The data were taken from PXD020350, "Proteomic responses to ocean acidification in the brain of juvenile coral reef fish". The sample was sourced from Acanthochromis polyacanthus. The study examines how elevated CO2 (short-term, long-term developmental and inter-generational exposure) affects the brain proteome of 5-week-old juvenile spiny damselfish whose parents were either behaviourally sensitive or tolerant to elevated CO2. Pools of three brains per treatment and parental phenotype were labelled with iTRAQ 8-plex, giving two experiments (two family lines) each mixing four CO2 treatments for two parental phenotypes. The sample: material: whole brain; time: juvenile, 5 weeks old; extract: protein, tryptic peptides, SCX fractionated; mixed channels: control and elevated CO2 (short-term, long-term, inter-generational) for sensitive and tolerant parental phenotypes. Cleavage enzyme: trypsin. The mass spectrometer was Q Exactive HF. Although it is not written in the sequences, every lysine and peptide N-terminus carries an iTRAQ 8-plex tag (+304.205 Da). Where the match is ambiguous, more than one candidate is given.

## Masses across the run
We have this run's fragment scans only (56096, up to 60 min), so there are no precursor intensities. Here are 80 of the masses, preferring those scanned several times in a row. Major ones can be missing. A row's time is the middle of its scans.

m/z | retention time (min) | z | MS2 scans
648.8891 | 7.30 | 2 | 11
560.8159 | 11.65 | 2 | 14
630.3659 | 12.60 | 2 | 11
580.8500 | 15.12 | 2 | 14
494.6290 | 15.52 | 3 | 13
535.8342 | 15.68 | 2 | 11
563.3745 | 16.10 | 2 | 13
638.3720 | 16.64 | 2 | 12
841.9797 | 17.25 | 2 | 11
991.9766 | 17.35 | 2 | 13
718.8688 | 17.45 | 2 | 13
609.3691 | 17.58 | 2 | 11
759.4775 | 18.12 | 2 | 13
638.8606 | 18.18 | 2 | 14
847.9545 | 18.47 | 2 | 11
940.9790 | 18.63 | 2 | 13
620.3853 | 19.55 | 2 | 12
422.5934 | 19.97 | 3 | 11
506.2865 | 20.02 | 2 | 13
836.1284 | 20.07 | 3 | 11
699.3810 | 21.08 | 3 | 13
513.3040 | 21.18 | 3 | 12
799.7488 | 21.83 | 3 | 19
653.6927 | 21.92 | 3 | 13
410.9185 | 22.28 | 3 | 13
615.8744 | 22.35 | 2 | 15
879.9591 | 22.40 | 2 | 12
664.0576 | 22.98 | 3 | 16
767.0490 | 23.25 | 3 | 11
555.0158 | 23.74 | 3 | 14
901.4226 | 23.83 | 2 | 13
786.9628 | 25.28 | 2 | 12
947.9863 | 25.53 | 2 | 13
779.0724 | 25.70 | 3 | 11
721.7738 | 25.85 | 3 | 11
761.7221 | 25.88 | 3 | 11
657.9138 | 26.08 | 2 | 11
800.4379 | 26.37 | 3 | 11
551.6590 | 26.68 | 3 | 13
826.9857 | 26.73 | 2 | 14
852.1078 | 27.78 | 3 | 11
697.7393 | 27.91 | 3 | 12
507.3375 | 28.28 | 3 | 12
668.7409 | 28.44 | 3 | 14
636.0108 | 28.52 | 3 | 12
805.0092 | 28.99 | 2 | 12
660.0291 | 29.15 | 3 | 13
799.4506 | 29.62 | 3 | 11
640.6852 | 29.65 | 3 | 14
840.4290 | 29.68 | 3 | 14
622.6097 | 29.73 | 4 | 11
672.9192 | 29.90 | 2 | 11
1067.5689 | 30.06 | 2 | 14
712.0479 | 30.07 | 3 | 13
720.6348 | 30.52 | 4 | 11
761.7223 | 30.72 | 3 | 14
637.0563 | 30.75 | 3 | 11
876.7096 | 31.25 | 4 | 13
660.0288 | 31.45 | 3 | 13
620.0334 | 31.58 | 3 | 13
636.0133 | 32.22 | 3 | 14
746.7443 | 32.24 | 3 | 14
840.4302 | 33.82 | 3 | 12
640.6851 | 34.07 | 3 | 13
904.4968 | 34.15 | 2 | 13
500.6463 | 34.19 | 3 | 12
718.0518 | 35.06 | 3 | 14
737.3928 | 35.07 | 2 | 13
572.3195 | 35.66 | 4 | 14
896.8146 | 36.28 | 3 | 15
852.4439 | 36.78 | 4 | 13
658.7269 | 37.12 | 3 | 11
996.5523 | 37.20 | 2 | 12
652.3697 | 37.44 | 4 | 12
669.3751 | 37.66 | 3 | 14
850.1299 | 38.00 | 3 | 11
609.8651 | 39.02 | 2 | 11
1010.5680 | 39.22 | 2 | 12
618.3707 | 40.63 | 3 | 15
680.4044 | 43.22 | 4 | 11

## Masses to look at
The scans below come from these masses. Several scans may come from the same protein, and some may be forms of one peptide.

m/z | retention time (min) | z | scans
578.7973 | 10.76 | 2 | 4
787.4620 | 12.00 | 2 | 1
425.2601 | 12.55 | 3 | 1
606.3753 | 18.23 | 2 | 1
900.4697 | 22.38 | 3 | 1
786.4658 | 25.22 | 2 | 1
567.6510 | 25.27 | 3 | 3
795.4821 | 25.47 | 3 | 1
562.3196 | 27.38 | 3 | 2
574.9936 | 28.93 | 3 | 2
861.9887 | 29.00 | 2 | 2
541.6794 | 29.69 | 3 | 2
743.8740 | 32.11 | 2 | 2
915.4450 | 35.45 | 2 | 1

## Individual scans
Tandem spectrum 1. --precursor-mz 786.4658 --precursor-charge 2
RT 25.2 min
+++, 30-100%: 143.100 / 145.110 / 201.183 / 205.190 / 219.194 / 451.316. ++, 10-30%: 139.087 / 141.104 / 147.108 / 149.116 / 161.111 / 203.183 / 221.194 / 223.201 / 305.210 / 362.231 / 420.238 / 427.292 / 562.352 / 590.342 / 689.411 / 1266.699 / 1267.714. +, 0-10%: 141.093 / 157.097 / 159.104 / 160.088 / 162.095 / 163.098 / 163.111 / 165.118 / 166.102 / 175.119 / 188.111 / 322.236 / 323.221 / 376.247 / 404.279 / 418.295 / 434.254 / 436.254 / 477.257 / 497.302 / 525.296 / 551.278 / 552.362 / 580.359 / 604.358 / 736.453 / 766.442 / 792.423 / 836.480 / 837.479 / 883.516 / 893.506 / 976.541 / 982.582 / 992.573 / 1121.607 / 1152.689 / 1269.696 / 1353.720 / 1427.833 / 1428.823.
Assignments: 451.316 = y1 +K, 580.359 = y2 +E, 736.453 = y4 +GV, 883.516 = y5 +F, 982.582 = y6 +V, 1152.689 = y8 +GI, 420.238 = b1 +D, 477.257 = b2 +G, 590.342 = b3 +I, 689.411 = b4 +V, 836.480 = b5 +F, 893.506 = b6 +G, 992.573 = b7 +V, 1121.607 = b8 +E, 562.352 = a3, 305.210 = tag ion
Peptide call: DGIVFGVEK [0.99]
Protein: Proteasome subunit alpha type (A0A3Q1FIS5)

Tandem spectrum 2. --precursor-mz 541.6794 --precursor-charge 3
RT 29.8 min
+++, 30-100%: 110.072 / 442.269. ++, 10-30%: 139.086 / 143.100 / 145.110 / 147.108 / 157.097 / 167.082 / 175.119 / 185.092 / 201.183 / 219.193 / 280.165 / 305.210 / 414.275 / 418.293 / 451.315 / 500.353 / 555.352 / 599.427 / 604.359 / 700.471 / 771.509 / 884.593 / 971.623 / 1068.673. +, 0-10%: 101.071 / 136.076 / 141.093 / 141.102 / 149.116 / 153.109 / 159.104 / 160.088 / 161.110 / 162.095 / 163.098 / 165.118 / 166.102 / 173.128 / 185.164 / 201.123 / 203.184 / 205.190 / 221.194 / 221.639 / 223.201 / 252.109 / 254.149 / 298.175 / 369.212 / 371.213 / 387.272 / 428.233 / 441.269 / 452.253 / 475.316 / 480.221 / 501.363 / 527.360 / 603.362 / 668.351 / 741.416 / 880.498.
Assignments: 175.119 = y1 +R, 387.272 = y3 +LV, 500.353 = y4 +I, 599.427 = y5 +V, 700.471 = y6 +T, 771.509 = y7 +A, 884.593 = y8 +L, 971.623 = y9 +S, 1068.673 = y10 +P, 442.269 = b1 +H, 221.639 = b1++, 555.352 = b2 +I, 414.275 = a1, 527.360 = a2, 157.097 = internal PS-CO, 167.082 = internal PS-H2O, 173.128 = internal SL-CO, 185.092 = internal PS, 201.123 = internal SL, 280.165 = internal IPS-H2O, 298.175 = internal IPS, 369.212 = internal PSLA, 110.072 = immonium H, 305.210 = tag ion
Peptide call: HIPSLATVILVR [0.99]
Protein: calcium/calmodulin-dependent protein kinase (A0A3Q1EPH9)

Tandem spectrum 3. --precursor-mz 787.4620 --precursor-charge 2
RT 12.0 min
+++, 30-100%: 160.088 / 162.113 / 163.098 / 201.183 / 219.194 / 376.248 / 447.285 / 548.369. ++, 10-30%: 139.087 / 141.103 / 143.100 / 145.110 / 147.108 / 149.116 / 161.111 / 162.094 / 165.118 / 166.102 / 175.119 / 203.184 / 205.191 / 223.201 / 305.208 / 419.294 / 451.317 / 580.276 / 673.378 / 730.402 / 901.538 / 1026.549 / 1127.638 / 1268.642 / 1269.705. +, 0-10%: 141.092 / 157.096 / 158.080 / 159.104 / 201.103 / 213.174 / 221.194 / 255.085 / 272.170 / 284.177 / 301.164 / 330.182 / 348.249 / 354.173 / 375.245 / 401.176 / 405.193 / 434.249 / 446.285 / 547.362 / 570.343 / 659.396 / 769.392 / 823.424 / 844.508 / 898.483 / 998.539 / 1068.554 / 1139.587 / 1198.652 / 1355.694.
Assignments: 451.317 = y1 +K, 548.369 = y2 +P, 844.508 = y5 +PAQ, 901.538 = y6 +G, 1127.638 = y8 +PE, 376.248 = b1 +A, 447.285 = b2 +A, 673.378 = b4 +PE, 730.402 = b5 +G, 898.483 = b7 +PA, 1026.549 = b8 +Q, 659.396 = y3-NH3, 348.249 = a1, 419.294 = a2
Peptide call: AAPEGPAQPK [0.99]
Protein: calcium/calmodulin-dependent protein kinase (A0A3Q1EPH9)

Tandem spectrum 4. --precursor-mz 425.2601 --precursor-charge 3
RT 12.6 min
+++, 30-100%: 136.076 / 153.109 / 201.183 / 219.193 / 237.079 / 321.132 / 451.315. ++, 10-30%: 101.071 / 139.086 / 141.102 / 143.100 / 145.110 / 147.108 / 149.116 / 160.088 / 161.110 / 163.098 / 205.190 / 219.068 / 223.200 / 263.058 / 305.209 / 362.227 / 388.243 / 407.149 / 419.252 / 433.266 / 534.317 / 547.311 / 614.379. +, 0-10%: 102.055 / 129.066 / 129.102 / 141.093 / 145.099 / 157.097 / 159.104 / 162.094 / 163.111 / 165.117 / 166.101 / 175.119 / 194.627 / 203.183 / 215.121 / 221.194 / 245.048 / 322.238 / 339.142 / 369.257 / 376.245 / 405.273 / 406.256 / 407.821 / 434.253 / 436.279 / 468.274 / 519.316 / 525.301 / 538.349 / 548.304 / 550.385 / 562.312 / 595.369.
Assignments: none
Peptide call: none found

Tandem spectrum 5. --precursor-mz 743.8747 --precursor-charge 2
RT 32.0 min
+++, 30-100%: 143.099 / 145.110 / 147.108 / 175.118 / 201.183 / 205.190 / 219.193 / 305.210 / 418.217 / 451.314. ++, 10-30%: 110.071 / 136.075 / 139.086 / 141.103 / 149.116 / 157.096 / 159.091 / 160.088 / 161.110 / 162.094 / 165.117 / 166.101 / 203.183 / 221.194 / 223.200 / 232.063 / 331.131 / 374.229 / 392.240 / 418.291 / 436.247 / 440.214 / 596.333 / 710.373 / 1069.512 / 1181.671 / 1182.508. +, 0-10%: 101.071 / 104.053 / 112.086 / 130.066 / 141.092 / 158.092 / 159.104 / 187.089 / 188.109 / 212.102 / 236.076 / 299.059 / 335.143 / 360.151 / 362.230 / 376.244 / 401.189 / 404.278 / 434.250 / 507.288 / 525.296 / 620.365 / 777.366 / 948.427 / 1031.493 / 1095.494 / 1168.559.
Assignments: 175.118 = y1 +R, 418.217 = y3 +WG, 777.366 = y6 +PFD, 948.427 = y8 +GN, 1095.494 = y9 +F, 392.240 = b1 +S, 596.333 = b3 +FG, 710.373 = b4 +N, 1069.512 = b7 +PFD, 158.092 = y1-NH3, 401.189 = y3-NH3, 360.151 = internal PFD, 112.086 = immonium R-NH3, 159.091 = immonium W, 305.210 = tag ion
Peptide call: SFGNPFDWGR [0.99]
Protein: calcium/calmodulin-dependent protein kinase (A0A3Q1EPH9)

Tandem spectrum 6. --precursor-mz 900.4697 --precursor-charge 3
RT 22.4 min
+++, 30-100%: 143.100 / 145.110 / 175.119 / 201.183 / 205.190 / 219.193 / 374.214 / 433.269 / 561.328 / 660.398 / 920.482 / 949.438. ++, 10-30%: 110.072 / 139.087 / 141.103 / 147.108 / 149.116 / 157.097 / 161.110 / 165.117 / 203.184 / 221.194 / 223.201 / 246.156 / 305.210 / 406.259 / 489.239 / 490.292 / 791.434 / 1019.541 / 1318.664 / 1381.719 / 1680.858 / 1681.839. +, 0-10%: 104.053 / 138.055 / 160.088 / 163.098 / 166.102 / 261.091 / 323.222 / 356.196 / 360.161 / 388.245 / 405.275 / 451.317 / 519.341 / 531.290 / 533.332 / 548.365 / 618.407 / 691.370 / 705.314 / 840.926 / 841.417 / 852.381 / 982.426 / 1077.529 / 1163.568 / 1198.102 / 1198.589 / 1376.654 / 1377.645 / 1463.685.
Assignments: 175.119 = y1 +R, 246.156 = y2 +A, 374.214 = y3 +Q, 489.239 = y4 +D, 705.314 = y6 +SE, 852.381 = y7 +F, 949.438 = y8 +P, 1381.719 = y9 +K, 691.370 = y9++, 1680.858 = y12 +PSD, 840.926 = y12++, 433.269 = b1 +Q, 490.292 = b2 +G, 561.328 = b3 +A, 660.398 = b4 +V, 791.434 = b5 +M, 920.482 = b6 +E, 1019.541 = b7 +V, 1318.664 = b10 +PSD, 405.275 = a1, 533.332 = a3, 261.091 = internal ME, 360.161 = internal VME, 104.053 = immonium M, 305.210 = tag ion
Peptide call: QGAVMEVPSDKPFSEDQAR [0.99]
Protein: calcium/calmodulin-dependent protein kinase (A0A3Q1EPH9)

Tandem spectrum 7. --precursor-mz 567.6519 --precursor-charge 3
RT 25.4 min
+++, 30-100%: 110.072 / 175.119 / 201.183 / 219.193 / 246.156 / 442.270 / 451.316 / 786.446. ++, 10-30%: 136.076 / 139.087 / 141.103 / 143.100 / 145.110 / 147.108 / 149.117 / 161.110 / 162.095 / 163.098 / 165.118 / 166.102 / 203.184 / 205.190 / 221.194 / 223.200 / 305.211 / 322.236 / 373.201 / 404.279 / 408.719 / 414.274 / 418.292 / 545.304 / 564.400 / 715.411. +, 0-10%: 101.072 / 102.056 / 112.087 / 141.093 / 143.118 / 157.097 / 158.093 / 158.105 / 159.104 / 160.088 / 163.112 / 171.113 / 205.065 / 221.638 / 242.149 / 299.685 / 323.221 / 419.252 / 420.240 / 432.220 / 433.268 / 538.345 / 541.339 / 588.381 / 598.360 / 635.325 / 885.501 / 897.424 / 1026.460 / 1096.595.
Assignments: 175.119 = y1 +R, 246.156 = y2 +A, 432.220 = y4 +AD, 545.304 = y5 +L, 715.411 = y7 +GL, 786.446 = y8 +A, 442.270 = b1 +H, 221.638 = b1++, 541.339 = b2 +V, 598.360 = b3 +G, 299.685 = b3++, 373.201 = b4++ +M[Oxidation], 408.719 = b5++ +A, 158.093 = y1-NH3, 414.274 = a1, 242.149 = internal AVA, 110.072 = immonium H, 112.087 = immonium R-NH3, 305.211 = tag ion
Peptide call: HVGM[Oxidation]AVAGLLADAR [0.99]
Protein: Proteasome subunit alpha type (A0A3Q1FIS5)

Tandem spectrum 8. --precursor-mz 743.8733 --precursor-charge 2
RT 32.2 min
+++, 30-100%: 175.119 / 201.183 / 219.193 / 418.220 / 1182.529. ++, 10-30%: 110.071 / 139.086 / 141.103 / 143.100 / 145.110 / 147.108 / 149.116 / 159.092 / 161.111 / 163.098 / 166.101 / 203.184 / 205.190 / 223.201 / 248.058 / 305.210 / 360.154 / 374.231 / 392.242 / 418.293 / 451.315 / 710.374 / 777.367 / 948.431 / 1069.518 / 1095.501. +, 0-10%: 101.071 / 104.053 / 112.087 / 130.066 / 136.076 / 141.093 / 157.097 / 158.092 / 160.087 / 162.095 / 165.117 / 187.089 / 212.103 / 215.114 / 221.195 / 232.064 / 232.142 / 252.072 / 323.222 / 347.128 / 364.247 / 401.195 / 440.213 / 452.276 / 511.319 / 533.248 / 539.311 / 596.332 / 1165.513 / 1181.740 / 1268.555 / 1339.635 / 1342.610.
Same precursor as scan 5 and at about the same time. Recurring here: scan 5's b3, b4, b7, y1, y3, y6, y8 and y9.
Assignments: 175.119 = y1 +R, 232.142 = y2 +G, 418.220 = y3 +W, 533.248 = y4 +D, 777.367 = y6 +PF, 948.431 = y8 +GN, 1095.501 = y9 +F, 392.242 = b1 +S, 539.311 = b2 +F, 596.332 = b3 +G, 710.374 = b4 +N, 1069.518 = b7 +PFD, 158.092 = y1-NH3, 215.114 = y2-NH3, 401.195 = y3-NH3, 364.247 = a1, 511.319 = a2, 360.154 = internal PFD, 112.087 = immonium R-NH3, 159.092 = immonium W, 305.210 = tag ion
Peptide call: SFGNPFDWGR [0.99]
Protein: calcium/calmodulin-dependent protein kinase (A0A3Q1EPH9)

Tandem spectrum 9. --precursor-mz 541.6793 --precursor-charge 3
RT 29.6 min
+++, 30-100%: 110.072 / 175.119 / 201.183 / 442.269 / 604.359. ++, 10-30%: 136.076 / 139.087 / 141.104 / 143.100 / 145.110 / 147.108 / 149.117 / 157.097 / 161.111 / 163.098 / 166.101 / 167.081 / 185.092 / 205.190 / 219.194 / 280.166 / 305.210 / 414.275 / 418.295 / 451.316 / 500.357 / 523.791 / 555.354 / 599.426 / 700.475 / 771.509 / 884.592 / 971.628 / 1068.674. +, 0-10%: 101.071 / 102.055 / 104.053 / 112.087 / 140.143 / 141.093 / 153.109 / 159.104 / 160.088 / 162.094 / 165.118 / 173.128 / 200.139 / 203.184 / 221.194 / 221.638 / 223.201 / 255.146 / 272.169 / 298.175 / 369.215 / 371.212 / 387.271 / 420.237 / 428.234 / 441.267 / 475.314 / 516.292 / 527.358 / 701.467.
Same precursor as scan 2 and at about the same time. Recurring here: scan 2's y3, y4, y5, y6, y7, y8, y9 and y10.
Assignments: 175.119 = y1 +R, 387.271 = y3 +LV, 500.357 = y4 +I, 599.426 = y5 +V, 700.475 = y6 +T, 771.509 = y7 +A, 884.592 = y8 +L, 971.628 = y9 +S, 1068.674 = y10 +P, 442.269 = b1 +H, 221.638 = b1++, 555.354 = b2 +I, 414.275 = a1, 527.358 = a2, 157.097 = internal PS-CO, 167.081 = internal PS-H2O, 185.092 = internal PS, 280.166 = internal IPS-H2O, 298.175 = internal IPS, 369.215 = internal PSLA, 110.072 = immonium H, 112.087 = immonium R-NH3
Peptide call: HIPSLATVILVR [0.99]
Protein: calcium/calmodulin-dependent protein kinase (A0A3Q1EPH9)

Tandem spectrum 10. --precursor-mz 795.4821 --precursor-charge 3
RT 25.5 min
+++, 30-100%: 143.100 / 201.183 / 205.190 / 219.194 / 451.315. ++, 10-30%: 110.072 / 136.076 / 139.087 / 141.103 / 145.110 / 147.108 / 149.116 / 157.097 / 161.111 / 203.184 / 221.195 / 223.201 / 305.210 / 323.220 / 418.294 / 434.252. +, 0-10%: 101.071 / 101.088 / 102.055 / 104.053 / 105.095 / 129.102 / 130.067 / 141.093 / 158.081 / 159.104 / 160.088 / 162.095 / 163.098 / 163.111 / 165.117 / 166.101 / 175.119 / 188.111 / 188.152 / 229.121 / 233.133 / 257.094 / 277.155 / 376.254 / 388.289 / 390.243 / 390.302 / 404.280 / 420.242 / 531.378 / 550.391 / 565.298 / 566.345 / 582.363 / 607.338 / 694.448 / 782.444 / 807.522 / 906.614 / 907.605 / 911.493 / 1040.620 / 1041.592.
Assignments: 451.315 = y1 +K, 566.345 = y2 +D, 418.294 = b1 +I, 531.378 = b2 +I, 694.448 = b3 +Y, 807.522 = b4 +I, 390.302 = a1, 102.055 = immonium E, 110.072 = immonium H, 136.076 = immonium Y, 305.210 = tag ion
Peptide call: IIYIVHDEVKDK [0.99]
Protein: Proteasome subunit alpha type (A0A3Q1FIS5)

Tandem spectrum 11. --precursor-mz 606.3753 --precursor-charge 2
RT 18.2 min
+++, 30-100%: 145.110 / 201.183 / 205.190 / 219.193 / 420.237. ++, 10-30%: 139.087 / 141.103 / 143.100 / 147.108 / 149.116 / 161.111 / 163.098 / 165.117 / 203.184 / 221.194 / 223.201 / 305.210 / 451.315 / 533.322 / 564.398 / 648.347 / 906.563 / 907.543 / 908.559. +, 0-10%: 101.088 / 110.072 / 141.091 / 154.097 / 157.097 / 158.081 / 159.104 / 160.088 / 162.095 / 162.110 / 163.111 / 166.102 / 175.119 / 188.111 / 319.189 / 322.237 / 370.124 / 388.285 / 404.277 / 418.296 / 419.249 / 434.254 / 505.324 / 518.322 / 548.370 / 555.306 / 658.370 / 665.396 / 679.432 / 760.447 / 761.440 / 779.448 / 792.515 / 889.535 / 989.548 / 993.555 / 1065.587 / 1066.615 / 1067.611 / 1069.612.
Assignments: none
Peptide call: not identified

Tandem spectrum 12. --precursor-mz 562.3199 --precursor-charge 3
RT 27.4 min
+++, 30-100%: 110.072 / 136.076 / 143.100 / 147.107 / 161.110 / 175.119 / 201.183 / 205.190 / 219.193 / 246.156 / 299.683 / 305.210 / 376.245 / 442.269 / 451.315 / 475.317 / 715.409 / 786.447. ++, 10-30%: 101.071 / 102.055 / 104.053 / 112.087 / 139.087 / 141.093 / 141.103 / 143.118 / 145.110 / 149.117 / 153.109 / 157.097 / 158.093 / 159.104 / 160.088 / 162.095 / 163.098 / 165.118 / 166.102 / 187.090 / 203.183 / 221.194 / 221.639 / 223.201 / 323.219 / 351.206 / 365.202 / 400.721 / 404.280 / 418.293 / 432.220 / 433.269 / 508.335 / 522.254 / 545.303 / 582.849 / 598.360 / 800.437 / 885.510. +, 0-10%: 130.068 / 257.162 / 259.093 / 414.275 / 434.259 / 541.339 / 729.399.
Relative to scan 7, this peptide measures about 16.00 Da lighter. The peaks in common include scan 7's b3, b3++, y1, y2, y4, y5, y7 and y8. Moved by the same mass, divided by the ion's charge: scan 7's b4++ to 365.202, b5++ to 400.721.
Assignments: 175.119 = y1 +R, 246.156 = y2 +A, 432.220 = y4 +AD, 545.303 = y5 +L, 715.409 = y7 +GL, 786.447 = y8 +A, 885.510 = y9 +V, 442.269 = b1 +H, 221.639 = b1++, 541.339 = b2 +V, 598.360 = b3 +G, 299.683 = b3++, 729.399 = b4 +M, 365.202 = b4++, 800.437 = b5 +A, 400.721 = b5++, 158.093 = y1-NH3, 434.259 = y9-H2O++, 414.275 = a1, 104.053 = immonium M, 110.072 = immonium H, 112.087 = immonium R-NH3, 305.210 = tag ion
Peptide call: HVGMAVAGLLADAR [0.99]
Protein: Proteasome subunit alpha type (A0A3Q1FIS5)

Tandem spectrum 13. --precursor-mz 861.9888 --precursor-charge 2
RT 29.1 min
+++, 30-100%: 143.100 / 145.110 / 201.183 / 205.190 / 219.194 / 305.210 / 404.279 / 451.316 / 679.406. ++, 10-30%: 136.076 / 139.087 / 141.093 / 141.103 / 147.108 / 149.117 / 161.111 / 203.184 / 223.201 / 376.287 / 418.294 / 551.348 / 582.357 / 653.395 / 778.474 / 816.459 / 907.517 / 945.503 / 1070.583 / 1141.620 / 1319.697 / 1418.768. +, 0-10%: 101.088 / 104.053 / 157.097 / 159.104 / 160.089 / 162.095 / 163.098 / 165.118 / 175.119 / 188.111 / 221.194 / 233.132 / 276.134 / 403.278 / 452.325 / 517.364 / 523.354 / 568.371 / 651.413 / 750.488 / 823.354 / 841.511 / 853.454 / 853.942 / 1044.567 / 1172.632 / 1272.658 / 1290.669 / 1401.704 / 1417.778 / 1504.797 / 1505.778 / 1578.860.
Assignments: 451.316 = y1 +K, 582.357 = y2 +M, 653.395 = y3 +A, 816.459 = y4 +Y, 945.503 = y5 +E, 1044.567 = y6 +V, 1172.632 = y7 +Q, 1319.697 = y8 +F, 404.279 = b1 +V, 551.348 = b2 +F, 679.406 = b3 +Q, 778.474 = b4 +V, 907.517 = b5 +E, 1070.583 = b6 +Y, 1141.620 = b7 +A, 1272.658 = b8 +M, 376.287 = a1, 523.354 = a2, 651.413 = a3, 104.053 = immonium M, 136.076 = immonium Y, 305.210 = tag ion
Peptide call: VFQVEYAMK [0.99]
Protein: Proteasome subunit alpha type (A0A3Q1FIS5)

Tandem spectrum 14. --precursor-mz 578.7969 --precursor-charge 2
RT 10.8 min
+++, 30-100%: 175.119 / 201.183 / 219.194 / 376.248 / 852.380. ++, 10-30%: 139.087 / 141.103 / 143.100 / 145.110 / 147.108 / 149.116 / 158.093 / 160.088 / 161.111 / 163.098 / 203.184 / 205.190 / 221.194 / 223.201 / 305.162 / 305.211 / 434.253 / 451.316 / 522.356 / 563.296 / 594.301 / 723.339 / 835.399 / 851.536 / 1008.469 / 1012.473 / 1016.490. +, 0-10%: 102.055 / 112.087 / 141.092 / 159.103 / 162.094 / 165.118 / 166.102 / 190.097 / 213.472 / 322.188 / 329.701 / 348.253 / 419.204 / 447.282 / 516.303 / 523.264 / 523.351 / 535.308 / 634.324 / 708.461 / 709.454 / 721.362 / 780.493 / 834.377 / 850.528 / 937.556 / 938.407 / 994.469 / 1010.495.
Assignments: 175.119 = y1 +R, 322.188 = y2 +F, 523.264 = y4 +SN, 594.301 = y5 +A, 723.339 = y6 +E, 434.253 = b1 +E, 563.296 = b2 +E, 634.324 = b3 +A, 721.362 = b4 +S, 835.399 = b5 +N, 158.093 = y1-NH3, 305.162 = y2-NH3, 419.204 = y3-NH3, 535.308 = a2, 102.055 = immonium E, 112.087 = immonium R-NH3, 305.211 = tag ion
Peptide call: EEASNFR [0.99]
Protein: Proteasome subunit alpha type (A0A3Q1FIS5)

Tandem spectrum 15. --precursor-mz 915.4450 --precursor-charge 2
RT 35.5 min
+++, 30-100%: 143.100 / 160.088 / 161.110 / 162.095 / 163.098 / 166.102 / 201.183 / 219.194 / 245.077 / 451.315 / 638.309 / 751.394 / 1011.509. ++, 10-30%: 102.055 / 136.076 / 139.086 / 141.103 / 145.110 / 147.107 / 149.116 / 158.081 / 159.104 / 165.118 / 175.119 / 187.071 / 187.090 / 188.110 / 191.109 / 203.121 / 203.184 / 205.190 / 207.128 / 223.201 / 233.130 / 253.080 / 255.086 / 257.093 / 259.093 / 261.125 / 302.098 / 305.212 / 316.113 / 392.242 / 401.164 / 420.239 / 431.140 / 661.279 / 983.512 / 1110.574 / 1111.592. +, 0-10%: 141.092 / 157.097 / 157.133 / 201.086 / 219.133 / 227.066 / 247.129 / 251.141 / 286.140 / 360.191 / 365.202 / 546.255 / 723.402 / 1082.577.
Assignments: 219.133 = y2 +LS, 392.242 = b1 +S, 638.309 = b3 +MD, 751.394 = b4 +L, 1011.509 = b6 +PY, 1110.574 = b7 +V, 723.402 = a4, 983.512 = a6, 1082.577 = a7, 102.055 = immonium E, 136.076 = immonium Y, 305.212 = tag ion
Peptide call: SMDLPYVGEDEALS [0.90]
Protein: calcium/calmodulin-dependent protein kinase (A0A3Q1EPH9)

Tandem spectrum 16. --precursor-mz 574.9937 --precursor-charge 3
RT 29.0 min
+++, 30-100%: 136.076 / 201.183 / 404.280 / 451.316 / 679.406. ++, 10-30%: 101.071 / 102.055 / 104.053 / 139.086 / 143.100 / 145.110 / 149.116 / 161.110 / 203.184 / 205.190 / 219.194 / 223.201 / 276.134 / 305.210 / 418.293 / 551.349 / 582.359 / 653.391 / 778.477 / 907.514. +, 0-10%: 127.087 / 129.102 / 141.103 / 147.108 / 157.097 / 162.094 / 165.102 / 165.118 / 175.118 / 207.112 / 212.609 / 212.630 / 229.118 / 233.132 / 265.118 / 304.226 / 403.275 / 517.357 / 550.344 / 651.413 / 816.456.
The same neutral mass as scan 13, in a different charge state and at about the same time. The peaks in common include that scan's b2, b3, b4, b5, y1, y2, y3 and y4.
Assignments: 451.316 = y1 +K, 582.359 = y2 +M, 653.391 = y3 +A, 816.456 = y4 +Y, 404.280 = b1 +V, 551.349 = b2 +F, 679.406 = b3 +Q, 778.477 = b4 +V, 907.514 = b5 +E, 651.413 = a3, 229.118 = internal VE, 276.134 = internal FQ, 101.071 = immonium Q, 102.055 = immonium E, 104.053 = immonium M, 136.076 = immonium Y, 305.210 = tag ion
Peptide call: VFQVEYAMK [0.99]
Protein: Proteasome subunit alpha type (A0A3Q1FIS5)

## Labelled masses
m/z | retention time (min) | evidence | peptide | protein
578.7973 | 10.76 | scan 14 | EEASNFR | Proteasome subunit alpha type (A0A3Q1FIS5)
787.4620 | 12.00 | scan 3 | AAPEGPAQPK | calcium/calmodulin-dependent protein kinase (A0A3Q1EPH9)
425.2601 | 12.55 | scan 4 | unlabelled | -
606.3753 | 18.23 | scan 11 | unlabelled | -
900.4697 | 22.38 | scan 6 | QGAVMEVPSDKPFSEDQAR | calcium/calmodulin-dependent protein kinase (A0A3Q1EPH9)
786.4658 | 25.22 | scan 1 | DGIVFGVEK | Proteasome subunit alpha type (A0A3Q1FIS5)
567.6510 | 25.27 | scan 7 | HVGM[Oxidation]AVAGLLADAR | Proteasome subunit alpha type (A0A3Q1FIS5)
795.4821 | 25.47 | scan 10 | IIYIVHDEVKDK | Proteasome subunit alpha type (A0A3Q1FIS5)
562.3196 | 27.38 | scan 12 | HVGMAVAGLLADAR | Proteasome subunit alpha type (A0A3Q1FIS5)
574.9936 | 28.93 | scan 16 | VFQVEYAMK | Proteasome subunit alpha type (A0A3Q1FIS5)
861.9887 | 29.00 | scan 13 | VFQVEYAMK | Proteasome subunit alpha type (A0A3Q1FIS5)
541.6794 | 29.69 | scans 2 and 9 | HIPSLATVILVR | calcium/calmodulin-dependent protein kinase (A0A3Q1EPH9)
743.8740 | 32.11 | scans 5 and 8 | SFGNPFDWGR | calcium/calmodulin-dependent protein kinase (A0A3Q1EPH9)
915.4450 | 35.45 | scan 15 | SMDLPYVGEDEALS | calcium/calmodulin-dependent protein kinase (A0A3Q1EPH9)

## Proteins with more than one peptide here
- Scans 1, 7, 10, 12, 13, 14 and 16: 5 peptides of Proteasome subunit alpha type (A0A3Q1FIS5). These scans cover residues 21-29, 44-52, 73-86, 94-100 and 197-208 of its 255 residues.
- Scans 2, 3, 5, 6, 8, 9 and 15: 5 peptides of calcium/calmodulin-dependent protein kinase (A0A3Q1EPH9). These scans cover residues 252-261, 306-324, 512-523, 530-539 and 582-595 of its 595 residues.